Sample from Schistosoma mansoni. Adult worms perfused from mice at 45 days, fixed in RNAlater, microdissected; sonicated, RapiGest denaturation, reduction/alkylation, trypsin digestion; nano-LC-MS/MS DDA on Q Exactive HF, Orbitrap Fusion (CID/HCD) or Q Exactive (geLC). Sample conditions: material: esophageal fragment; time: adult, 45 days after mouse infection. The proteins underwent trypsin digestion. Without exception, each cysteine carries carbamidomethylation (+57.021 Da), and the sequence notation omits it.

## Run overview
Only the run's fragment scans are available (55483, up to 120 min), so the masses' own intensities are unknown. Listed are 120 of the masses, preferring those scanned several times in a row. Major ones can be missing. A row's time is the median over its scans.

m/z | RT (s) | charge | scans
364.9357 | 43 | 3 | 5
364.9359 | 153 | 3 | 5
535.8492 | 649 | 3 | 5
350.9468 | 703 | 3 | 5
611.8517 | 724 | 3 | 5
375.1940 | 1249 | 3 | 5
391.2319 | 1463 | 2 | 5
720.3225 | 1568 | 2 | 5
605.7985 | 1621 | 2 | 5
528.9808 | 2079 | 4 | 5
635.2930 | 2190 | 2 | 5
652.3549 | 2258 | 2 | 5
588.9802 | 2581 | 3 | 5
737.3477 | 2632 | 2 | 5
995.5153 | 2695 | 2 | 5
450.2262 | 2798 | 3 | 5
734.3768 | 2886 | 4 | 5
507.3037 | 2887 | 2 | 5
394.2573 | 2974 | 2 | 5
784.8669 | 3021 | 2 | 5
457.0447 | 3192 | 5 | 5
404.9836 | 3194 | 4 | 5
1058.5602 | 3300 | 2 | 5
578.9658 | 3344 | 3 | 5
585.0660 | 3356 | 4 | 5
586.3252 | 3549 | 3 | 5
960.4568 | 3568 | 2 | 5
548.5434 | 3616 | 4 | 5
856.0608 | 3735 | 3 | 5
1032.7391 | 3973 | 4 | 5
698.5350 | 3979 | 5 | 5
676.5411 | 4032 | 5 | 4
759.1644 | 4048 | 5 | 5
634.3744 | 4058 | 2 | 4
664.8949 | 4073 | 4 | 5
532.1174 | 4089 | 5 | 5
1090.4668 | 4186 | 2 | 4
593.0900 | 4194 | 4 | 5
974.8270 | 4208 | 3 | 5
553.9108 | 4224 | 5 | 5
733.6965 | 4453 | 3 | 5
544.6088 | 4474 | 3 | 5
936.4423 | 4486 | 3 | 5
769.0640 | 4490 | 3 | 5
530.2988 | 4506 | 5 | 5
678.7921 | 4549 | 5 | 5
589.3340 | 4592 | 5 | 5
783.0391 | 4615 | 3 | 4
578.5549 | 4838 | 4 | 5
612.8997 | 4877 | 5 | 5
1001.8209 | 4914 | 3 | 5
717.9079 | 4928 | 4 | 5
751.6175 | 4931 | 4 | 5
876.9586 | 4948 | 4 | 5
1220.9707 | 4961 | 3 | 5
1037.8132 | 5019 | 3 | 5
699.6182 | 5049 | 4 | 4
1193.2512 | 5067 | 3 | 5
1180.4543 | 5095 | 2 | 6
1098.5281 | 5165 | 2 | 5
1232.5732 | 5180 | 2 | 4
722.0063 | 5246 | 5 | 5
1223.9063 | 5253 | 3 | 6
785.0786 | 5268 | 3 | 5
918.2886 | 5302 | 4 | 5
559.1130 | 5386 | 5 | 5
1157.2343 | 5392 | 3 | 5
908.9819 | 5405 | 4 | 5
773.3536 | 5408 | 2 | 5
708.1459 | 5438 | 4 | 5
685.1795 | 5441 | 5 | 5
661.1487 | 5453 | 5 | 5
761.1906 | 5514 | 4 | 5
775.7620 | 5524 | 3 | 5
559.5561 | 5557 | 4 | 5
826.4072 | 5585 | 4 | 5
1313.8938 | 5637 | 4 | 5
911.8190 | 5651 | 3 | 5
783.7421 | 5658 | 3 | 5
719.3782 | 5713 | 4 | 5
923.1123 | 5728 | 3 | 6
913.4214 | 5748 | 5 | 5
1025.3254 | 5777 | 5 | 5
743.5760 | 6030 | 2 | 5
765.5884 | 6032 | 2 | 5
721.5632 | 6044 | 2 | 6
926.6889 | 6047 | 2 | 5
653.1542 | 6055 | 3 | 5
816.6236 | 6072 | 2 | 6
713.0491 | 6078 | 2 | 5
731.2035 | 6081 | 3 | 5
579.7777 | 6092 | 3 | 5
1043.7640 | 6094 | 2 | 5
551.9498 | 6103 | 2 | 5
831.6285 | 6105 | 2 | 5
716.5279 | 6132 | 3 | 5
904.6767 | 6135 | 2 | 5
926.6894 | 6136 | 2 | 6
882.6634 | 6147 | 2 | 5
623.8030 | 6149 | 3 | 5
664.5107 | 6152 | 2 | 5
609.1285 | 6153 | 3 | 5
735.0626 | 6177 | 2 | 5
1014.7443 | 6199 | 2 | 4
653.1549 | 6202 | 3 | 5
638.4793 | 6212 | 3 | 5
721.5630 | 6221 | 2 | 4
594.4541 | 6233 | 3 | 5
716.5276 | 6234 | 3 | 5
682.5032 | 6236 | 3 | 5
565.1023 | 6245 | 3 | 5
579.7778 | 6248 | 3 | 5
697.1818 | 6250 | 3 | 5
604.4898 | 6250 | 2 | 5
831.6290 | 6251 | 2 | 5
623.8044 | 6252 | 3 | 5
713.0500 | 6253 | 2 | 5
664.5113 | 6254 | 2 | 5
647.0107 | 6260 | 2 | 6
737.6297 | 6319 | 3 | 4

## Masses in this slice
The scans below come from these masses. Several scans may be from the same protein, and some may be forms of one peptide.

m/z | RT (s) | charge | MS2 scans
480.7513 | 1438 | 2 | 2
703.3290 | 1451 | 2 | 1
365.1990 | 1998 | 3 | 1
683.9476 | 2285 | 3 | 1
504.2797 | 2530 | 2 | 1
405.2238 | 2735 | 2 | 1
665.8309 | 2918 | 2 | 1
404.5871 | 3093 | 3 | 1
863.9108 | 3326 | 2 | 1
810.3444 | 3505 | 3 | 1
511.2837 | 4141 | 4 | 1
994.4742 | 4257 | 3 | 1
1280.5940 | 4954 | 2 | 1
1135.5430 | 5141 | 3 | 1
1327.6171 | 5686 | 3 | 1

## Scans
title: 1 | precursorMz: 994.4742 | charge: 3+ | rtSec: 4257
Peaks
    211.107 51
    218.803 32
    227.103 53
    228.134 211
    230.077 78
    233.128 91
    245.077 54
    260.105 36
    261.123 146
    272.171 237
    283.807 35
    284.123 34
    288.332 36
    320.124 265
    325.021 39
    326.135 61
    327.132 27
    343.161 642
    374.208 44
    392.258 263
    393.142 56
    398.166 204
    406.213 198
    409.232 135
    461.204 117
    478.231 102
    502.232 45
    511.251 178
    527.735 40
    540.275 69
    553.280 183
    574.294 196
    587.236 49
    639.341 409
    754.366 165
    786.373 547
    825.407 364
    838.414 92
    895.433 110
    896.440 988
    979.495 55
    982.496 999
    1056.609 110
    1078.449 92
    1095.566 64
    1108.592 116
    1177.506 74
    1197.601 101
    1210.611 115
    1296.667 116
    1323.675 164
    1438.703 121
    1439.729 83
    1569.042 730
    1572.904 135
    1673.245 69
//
Peak identities: y2 272.171, y3 409.232, y4 540.275, y5 639.341, y6 754.366, y7 825.407, y8 896.440, y10 1108.592, y12 1323.675, y13 1438.703, b2 228.134, b3 343.161, b2-NH3 211.107, b3-NH3 326.135, internal-PYL 374.208, internal-NDY 393.142
Rank 1: LNDYPYLGSYDELDNTLVAADVMHPR (highly likely)
From: Chloride channel protein (A0A5K4F9S1)

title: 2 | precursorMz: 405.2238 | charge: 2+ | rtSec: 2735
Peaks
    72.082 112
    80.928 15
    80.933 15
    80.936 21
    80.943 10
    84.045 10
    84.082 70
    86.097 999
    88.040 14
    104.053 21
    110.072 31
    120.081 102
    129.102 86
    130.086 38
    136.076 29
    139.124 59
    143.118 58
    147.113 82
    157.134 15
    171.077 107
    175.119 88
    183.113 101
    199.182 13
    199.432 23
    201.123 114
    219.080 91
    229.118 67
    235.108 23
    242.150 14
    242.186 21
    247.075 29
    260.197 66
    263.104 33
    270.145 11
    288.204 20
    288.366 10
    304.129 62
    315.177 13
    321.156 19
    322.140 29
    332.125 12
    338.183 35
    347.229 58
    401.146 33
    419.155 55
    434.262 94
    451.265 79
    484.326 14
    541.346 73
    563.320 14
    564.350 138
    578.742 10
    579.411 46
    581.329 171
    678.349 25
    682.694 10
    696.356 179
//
Peak identities: y1 147.113, y2 260.197, y3 347.229, y4 434.262, y5 581.329, y6 696.356, b2 229.118, y1-H2O 129.102, y1-NH3 130.086, y2-H2O 242.186, y5-H2O 563.320, y6-H2O 678.349, a2 201.123, internal-FS 235.108, internal-DF 263.104, internal-FSS-H2O 304.129, internal-FSS 322.140, K-NH3 immonium 84.082, L/I immonium 86.097, D immonium 88.040, F immonium 120.081
Rank 1: LDFSSLK (almost certain)
From: Translation initiation factor eIF2B subunit delta (A0A5K4EVN4)

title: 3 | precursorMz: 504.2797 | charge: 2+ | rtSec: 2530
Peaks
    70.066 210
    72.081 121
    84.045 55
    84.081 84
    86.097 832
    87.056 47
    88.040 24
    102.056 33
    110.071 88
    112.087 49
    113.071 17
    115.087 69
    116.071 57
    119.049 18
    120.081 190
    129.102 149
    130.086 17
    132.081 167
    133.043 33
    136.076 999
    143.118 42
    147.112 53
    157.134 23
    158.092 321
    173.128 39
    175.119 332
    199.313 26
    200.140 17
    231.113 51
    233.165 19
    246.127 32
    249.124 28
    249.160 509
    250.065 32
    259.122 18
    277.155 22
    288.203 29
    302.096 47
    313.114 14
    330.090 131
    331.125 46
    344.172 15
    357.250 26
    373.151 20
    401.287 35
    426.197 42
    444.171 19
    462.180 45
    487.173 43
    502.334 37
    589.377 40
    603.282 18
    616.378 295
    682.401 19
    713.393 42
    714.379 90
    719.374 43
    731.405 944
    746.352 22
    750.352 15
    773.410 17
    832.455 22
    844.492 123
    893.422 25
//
Peak identities: y1 175.119, y2 288.203, y3 401.287, y4 502.334, y5 616.378, y6 731.405, y7 844.492, b2 277.155, y1-NH3 158.092, y6-H2O 713.393, y6-NH3 714.379, a2 249.160, internal-DNT-H2O 313.114, internal-DNT 331.125, L/I immonium 86.097, N immonium 87.056, D immonium 88.040, R-NH3 immonium 112.087, Y immonium 136.076
Rank 1: YIDNTLLR (almost certain)
From: Hypotheticial protein (A0A3Q0KSS6)

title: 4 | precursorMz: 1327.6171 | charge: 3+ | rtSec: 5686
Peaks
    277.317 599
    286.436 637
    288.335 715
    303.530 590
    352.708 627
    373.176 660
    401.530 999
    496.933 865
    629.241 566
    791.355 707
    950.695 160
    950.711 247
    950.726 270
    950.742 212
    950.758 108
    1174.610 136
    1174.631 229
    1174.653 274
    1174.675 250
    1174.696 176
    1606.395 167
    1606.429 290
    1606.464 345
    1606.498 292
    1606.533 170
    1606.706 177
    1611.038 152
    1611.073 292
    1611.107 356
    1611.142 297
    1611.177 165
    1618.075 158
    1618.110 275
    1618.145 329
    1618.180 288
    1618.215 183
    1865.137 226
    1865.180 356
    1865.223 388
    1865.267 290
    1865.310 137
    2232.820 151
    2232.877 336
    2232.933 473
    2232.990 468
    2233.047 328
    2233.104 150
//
Peak identities: -
Rank 1: none found

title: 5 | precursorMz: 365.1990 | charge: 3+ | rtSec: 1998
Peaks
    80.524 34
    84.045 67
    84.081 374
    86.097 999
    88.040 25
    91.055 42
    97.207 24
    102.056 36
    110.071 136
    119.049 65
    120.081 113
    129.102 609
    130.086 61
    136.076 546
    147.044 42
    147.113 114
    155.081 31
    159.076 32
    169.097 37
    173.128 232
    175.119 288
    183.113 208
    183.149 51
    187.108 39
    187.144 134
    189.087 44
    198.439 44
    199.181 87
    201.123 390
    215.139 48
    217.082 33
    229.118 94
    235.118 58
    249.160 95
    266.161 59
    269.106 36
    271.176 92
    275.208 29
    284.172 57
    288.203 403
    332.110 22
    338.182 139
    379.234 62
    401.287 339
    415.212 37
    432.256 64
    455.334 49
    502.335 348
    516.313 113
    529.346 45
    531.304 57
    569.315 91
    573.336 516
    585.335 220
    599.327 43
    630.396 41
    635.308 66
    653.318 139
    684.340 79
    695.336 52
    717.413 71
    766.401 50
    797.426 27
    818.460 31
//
Peak identities: y1 175.119, y2 288.203, y3 401.287, y4 516.313, b2 187.108, y2-NH3 271.176, b2-H2O 169.097, E-H2O immonium 84.045, L/I immonium 86.097, D immonium 88.040, E immonium 102.056, Y immonium 136.076
Rank 1: SVEVYDLLR (more likely than not)
From: Kelch-like protein 3 (A0A5K4EPT0), if the peptide is right

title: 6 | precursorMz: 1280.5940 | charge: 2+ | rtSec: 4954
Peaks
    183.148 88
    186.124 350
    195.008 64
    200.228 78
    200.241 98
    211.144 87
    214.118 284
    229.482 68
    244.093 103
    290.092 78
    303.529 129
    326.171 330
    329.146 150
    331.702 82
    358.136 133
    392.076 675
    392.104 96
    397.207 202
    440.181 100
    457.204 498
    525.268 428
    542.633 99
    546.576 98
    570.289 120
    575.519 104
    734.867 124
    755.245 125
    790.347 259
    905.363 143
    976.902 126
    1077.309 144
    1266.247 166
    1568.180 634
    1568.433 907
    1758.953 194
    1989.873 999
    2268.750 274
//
Peak identities: y6 790.347, b2 214.118, b3 329.146, b5 457.204, b6 570.289, b5-NH3 440.181, a2 186.124, internal-DAG 244.093, internal-PID 326.171, internal-PIDA 397.207, internal-PIDAQ 525.268
Rank 1: NVDAGIPIDAQWFDIDYMDAYK (highly likely)
From: Putative alpha-glucosidase (A0A3Q0KD49)

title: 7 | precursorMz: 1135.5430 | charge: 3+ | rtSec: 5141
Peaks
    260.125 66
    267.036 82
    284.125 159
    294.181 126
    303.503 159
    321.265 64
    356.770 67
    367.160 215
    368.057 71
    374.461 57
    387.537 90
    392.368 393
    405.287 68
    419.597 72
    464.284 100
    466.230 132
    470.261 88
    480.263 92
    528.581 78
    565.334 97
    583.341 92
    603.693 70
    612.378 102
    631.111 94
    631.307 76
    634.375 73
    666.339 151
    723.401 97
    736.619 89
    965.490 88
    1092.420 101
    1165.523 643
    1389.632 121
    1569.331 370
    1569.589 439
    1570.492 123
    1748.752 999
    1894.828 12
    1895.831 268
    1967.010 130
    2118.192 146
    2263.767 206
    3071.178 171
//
Peak identities: y2 294.181, y3 480.263, y4 666.339, y9 1165.523, y11 1389.632, y14 1748.752, y15 1895.831, b3 260.125, b5 470.261, b6 583.341, b6-H2O 565.334, b8-H2O 723.401, internal-PGE 284.125, internal-PGETVF 631.307
Rank 1: TGTPILGTVWPGETVFPDFSHPSAEDWWFK (highly likely)
From: Putative alpha-glucosidase (A0A3Q0KD49)

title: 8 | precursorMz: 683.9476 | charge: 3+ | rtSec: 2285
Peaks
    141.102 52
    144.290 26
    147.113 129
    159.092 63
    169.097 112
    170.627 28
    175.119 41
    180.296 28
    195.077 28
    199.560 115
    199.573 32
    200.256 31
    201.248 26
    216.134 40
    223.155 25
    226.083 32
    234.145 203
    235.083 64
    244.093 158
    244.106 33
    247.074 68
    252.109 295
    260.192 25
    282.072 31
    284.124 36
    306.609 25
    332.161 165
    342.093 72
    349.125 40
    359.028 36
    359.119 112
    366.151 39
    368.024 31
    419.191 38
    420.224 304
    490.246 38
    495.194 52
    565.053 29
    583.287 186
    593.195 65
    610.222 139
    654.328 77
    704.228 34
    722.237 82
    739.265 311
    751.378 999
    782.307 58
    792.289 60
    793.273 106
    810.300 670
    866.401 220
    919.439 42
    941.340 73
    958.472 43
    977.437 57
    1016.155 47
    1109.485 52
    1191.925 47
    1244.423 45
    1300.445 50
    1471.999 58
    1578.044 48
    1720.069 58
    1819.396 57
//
Peak identities: y1 147.113, y2 234.145, y3 420.224, y4 583.287, y5 654.328, y6 751.378, y7 866.401, y9 1109.485, b2 252.109, b3 366.151, b4 495.194, b5 610.222, b6 739.265, b7 810.300, b8 941.340, y2-H2O 216.134, y8-NH3 977.437, b2-NH3 235.083, b3-NH3 349.125, b5-NH3 593.195, b6-NH3 722.237, b7-H2O 792.289, b7-NH3 793.273, a7 782.307, internal-PA-CO 141.102, internal-PA 169.097, internal-NE-H2O 226.083, internal-NE 244.093, internal-MD 247.074, internal-DPA 284.124, internal-PAY 332.161, internal-NED 359.119, W immonium 159.092
Rank 1: NHNEDEAMDQDPAYWSK (almost certain)
From: Putative alpha-glucosidase (A0A3Q0KD49)

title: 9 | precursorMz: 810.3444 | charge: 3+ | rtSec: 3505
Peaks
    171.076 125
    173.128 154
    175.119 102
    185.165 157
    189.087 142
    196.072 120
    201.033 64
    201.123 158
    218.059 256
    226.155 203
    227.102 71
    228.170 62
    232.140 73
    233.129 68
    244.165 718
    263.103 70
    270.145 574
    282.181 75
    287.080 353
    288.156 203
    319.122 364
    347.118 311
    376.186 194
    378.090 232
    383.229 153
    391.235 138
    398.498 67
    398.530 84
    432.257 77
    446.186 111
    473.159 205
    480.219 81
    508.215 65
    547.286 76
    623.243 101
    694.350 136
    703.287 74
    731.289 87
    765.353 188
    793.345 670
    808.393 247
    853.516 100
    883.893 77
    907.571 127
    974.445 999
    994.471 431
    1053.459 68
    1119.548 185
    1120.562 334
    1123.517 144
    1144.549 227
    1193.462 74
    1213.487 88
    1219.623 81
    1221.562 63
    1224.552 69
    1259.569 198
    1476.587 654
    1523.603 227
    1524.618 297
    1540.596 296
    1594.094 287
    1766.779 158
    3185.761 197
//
Peak identities: y2 244.165, y3 391.235, y7 974.445, y9 1144.549, y10 1259.569, y15 1766.779, y15 2+ 883.893, b2 218.059, b3 378.090, y2-H2O 226.155, internal-CWV 446.186, internal-PESGH 508.215, internal-PESGHD 623.243, internal-PYCYF 731.289
Rank 1: GCCWVPESGHDGLPYCYFPK (highly likely)
From: Putative alpha-glucosidase (A0A3Q0KD49)

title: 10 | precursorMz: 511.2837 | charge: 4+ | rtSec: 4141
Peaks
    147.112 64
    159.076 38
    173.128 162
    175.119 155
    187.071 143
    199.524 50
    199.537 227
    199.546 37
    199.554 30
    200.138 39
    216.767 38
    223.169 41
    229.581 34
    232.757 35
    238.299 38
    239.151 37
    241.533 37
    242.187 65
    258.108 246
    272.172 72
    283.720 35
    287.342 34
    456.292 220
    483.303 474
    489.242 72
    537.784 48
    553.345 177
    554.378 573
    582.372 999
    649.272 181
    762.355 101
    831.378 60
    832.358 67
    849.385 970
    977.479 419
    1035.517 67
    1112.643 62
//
Peak identities: y1 175.119, y4 489.242, y5 649.272, y6 762.355, y7 849.385, y8 977.479, b4 483.303, b5 582.372, y7-H2O 831.378, y7-NH3 832.358, b2-NH3 239.151, a5 554.378, internal-AD-CO 159.076, internal-AD 187.071, internal-LK 242.187, internal-ADA 258.108
Rank 1: VRLNVLADALKSICNAER (highly likely)
From: Putative 30s ribosomal protein S8 (G4VGR1)

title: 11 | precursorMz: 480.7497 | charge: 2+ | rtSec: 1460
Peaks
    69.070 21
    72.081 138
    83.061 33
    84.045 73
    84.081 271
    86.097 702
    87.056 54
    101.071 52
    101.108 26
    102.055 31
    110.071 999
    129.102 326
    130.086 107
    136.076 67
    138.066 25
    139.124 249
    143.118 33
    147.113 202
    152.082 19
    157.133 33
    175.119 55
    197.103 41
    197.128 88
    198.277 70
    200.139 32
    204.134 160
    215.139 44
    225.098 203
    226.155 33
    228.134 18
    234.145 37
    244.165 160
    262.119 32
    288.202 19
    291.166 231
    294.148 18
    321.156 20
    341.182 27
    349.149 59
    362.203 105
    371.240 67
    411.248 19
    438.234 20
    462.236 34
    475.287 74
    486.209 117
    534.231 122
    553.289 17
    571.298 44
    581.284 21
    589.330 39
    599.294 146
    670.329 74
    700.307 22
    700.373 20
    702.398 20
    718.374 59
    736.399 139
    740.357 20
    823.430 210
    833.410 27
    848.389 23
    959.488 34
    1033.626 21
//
Peak identities: y1 147.113, y2 204.134, y3 291.166, y4 362.203, y5 475.287, y6 589.330, y7 736.399, y8 823.430, b2 225.098, b4 486.209, b5 599.294, b6 670.329, y1-H2O 129.102, y1-NH3 130.086, b5-H2O 581.284, a2 197.103, a5 571.298, internal-NL-CO 200.139, internal-NL 228.134, internal-FN 262.119, internal-SFN 349.149, internal-SFNL 462.236, K-NH3 immonium 84.081, L/I immonium 86.097, N immonium 87.056, K immonium 101.108, H immonium 110.071
Rank 1: HSFNLASGK (almost certain)
From: Isocitrate dehydrogenase [NAD] subunit, mitochondrial (A0A3Q0KCX7)

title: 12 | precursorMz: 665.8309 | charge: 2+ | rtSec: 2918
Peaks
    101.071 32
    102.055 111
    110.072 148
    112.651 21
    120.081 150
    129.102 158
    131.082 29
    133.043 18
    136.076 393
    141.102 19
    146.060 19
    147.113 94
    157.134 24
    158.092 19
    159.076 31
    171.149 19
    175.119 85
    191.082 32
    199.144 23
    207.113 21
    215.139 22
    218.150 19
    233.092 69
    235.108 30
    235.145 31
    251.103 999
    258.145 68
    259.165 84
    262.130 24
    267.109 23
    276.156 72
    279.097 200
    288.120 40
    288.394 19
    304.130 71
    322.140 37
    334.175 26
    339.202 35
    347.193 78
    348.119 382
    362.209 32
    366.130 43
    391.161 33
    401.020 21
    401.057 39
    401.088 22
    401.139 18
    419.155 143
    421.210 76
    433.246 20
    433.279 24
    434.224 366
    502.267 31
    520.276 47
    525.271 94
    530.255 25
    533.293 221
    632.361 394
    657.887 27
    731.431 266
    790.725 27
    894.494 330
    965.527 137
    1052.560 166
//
Peak identities: y1 147.113, y2 276.156, y3 347.193, y4 434.224, y5 533.293, y6 632.361, y7 731.431, y8 894.494, y9 965.527, y10 1052.560, b2 279.097, b3 366.130, y1-H2O 129.102, y2-H2O 258.145, b3-H2O 348.119, b4-H2O 419.155, a2 251.103, internal-SA-CO 131.082, internal-SA 159.076, internal-VV-CO 171.149, internal-VV 199.144, internal-AY-CO 207.113, internal-AY 235.108, internal-SAE 288.120, internal-YSA-H2O 304.130, internal-YSA 322.140, internal-AYV 334.175, internal-YVV 362.209, internal-SAYV 421.210, internal-AYVV 433.246, E immonium 102.055, Y immonium 136.076
Rank 1: DYSAYVVVSAEK (almost certain)
From: Putative alpha-glucosidase (A0A3Q0KD49)

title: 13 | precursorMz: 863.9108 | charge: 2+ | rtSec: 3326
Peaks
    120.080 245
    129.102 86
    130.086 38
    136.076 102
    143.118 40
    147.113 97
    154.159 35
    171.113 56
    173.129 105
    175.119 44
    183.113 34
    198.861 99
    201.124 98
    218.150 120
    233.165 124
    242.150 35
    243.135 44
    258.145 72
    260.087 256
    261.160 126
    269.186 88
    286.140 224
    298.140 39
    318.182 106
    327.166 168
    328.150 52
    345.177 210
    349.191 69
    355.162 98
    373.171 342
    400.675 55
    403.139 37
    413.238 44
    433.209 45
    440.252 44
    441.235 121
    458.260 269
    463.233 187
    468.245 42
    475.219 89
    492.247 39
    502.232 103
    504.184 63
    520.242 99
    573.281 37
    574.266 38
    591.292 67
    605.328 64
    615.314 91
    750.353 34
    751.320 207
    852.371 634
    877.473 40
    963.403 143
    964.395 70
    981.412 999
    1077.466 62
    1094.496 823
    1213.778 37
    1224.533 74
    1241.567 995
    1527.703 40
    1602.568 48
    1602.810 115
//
Peak identities: y1 147.113, y2 218.150, y3 349.191, y4 463.233, y5 591.292, y6 751.320, y7 852.371, y8 981.412, y9 1094.496, y10 1241.567, b2 201.124, b4 373.171, y1-H2O 129.102, y1-NH3 130.086, y5-NH3 574.266, y8-H2O 963.403, y8-NH3 964.395, y9-NH3 1077.466, y10-NH3 1224.533, b2-H2O 183.113, b3-H2O 298.140, b4-H2O 355.162, b5-H2O 468.245, b6-H2O 615.314, a2 173.129, a4 345.177, internal-GL-CO 143.118, internal-GL 171.113, internal-LF-CO 233.165, internal-LE 243.135, internal-SDG 260.087, internal-LF 261.160, internal-DGL 286.140, internal-GLF 318.182, internal-CQN 403.139, internal-DGLF 433.209, internal-TCQN 504.184, F immonium 120.080
Rank 1: LSDGLFLETCQNMAK (almost certain)
From: Isocitrate dehydrogenase [NAD] subunit, mitochondrial (A0A3Q0KCX7)

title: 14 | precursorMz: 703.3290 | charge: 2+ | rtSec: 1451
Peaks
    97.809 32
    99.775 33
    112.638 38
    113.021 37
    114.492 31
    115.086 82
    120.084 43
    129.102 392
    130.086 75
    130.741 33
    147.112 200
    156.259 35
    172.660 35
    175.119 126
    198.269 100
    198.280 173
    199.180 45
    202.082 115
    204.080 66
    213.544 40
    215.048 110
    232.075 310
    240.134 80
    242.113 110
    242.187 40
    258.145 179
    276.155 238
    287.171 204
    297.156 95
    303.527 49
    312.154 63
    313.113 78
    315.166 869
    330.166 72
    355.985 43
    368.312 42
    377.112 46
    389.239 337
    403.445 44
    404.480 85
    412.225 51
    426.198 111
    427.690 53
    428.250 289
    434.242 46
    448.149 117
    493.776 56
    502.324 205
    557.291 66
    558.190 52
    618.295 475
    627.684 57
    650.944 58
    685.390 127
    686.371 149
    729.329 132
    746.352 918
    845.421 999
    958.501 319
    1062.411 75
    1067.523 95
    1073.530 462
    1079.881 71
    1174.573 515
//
Peak identities: y1 175.119, y5 618.295, y6 746.352, y7 845.421, y8 958.501, y9 1073.530, y10 1174.573, b2 232.075, b4 448.149, y6-NH3 729.329, a2 204.080, internal-VQS-H2O 297.156, internal-TDI-H2O 312.154, internal-VQS 315.166, internal-TDI 330.166, internal-CTD 377.112, internal-IVQS 428.250
Rank 1: ACTDIVQSQNNR (almost certain)
From: Translation initiation factor eIF2B subunit delta (A0A5K4EVN4)

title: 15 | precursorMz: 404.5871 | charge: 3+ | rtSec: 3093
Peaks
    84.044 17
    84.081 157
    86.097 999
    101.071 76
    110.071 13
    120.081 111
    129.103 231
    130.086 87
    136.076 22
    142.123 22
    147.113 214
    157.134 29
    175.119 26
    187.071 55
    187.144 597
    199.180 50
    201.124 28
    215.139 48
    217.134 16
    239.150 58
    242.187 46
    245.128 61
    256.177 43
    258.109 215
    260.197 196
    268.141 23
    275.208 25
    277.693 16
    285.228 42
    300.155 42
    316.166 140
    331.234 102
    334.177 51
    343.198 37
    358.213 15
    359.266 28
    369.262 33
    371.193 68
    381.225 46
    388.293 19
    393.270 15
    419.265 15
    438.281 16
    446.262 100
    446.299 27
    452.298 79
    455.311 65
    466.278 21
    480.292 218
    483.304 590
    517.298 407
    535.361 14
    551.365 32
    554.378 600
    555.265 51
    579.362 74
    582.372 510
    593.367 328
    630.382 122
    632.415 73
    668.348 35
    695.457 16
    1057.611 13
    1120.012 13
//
Relative to scan 10, the neutral mass is about 830.37 Da lighter. Recurring here: scan 10's b4 and b5. Shifted by that mass: scan 10's y8 to 147.113 (y1 here).
Peak identities: y1 147.113, y2 260.197, y3 331.234, y4 446.262, y5 517.298, y6 630.382, b2 256.177, b3 369.262, b4 483.304, b5 582.372, b6 695.457, y1-H2O 129.103, y1-NH3 130.086, y2-H2O 242.187, b2-NH3 239.150, b2-NH3 2+ 120.081, b4-NH3 466.278, a4 455.311, a5 554.378, internal-AD 187.071, internal-ADA 258.109, internal-LAD 300.155, internal-LADA 371.193, K-NH3 immonium 84.081, L/I immonium 86.097
Rank 1: VRLNVLADALK (almost certain)
From: Putative 30s ribosomal protein S8 (G4VGR1)

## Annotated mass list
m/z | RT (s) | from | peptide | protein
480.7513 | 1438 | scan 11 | HSFNLASGK | Isocitrate dehydrogenase [NAD] subunit, mitochondrial (A0A3Q0KCX7)
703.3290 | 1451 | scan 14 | ACTDIVQSQNNR | Translation initiation factor eIF2B subunit delta (A0A5K4EVN4)
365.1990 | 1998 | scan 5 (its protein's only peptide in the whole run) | SVEVYDLLR (uncertain) | Kelch-like protein 3 (A0A5K4EPT0), if the peptide is right (rests on one peptide)
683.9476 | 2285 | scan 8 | NHNEDEAMDQDPAYWSK | Putative alpha-glucosidase (A0A3Q0KD49)
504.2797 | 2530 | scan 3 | YIDNTLLR | Hypotheticial protein (A0A3Q0KSS6)
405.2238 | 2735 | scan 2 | LDFSSLK | Translation initiation factor eIF2B subunit delta (A0A5K4EVN4)
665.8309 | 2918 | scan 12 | DYSAYVVVSAEK | Putative alpha-glucosidase (A0A3Q0KD49)
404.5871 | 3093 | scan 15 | VRLNVLADALK | Putative 30s ribosomal protein S8 (G4VGR1)
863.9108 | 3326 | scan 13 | LSDGLFLETCQNMAK | Isocitrate dehydrogenase [NAD] subunit, mitochondrial (A0A3Q0KCX7)
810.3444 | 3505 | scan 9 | GCCWVPESGHDGLPYCYFPK | Putative alpha-glucosidase (A0A3Q0KD49)
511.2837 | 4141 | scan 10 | VRLNVLADALKSICNAER | Putative 30s ribosomal protein S8 (G4VGR1)
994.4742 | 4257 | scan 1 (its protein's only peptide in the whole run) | LNDYPYLGSYDELDNTLVAADVMHPR | Chloride channel protein (A0A5K4F9S1) (rests on one peptide)
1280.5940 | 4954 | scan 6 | NVDAGIPIDAQWFDIDYMDAYK | Putative alpha-glucosidase (A0A3Q0KD49)
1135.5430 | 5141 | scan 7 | TGTPILGTVWPGETVFPDFSHPSAEDWWFK | Putative alpha-glucosidase (A0A3Q0KD49)
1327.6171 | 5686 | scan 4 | unlabelled | -

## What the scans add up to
- Scans 2 and 14: 2 peptides of Translation initiation factor eIF2B subunit delta (A0A5K4EVN4). These scans cover residues 90-108 of its 546 residues.
- Scans 6, 7, 8, 9 and 12: 5 peptides of Putative alpha-glucosidase (A0A3Q0KD49). These scans cover residues 51-82, 337-358, 420-449 and 623-639 of its 899 residues.
- Scans 10 and 15: 2 peptides of Putative 30s ribosomal protein S8 (G4VGR1). These scans cover residues 2-19 of its 130 residues.
- Scans 11 and 13: 2 peptides of Isocitrate dehydrogenase [NAD] subunit, mitochondrial (A0A3Q0KCX7). These scans cover residues 213-227 and 298-306 of its 372 residues.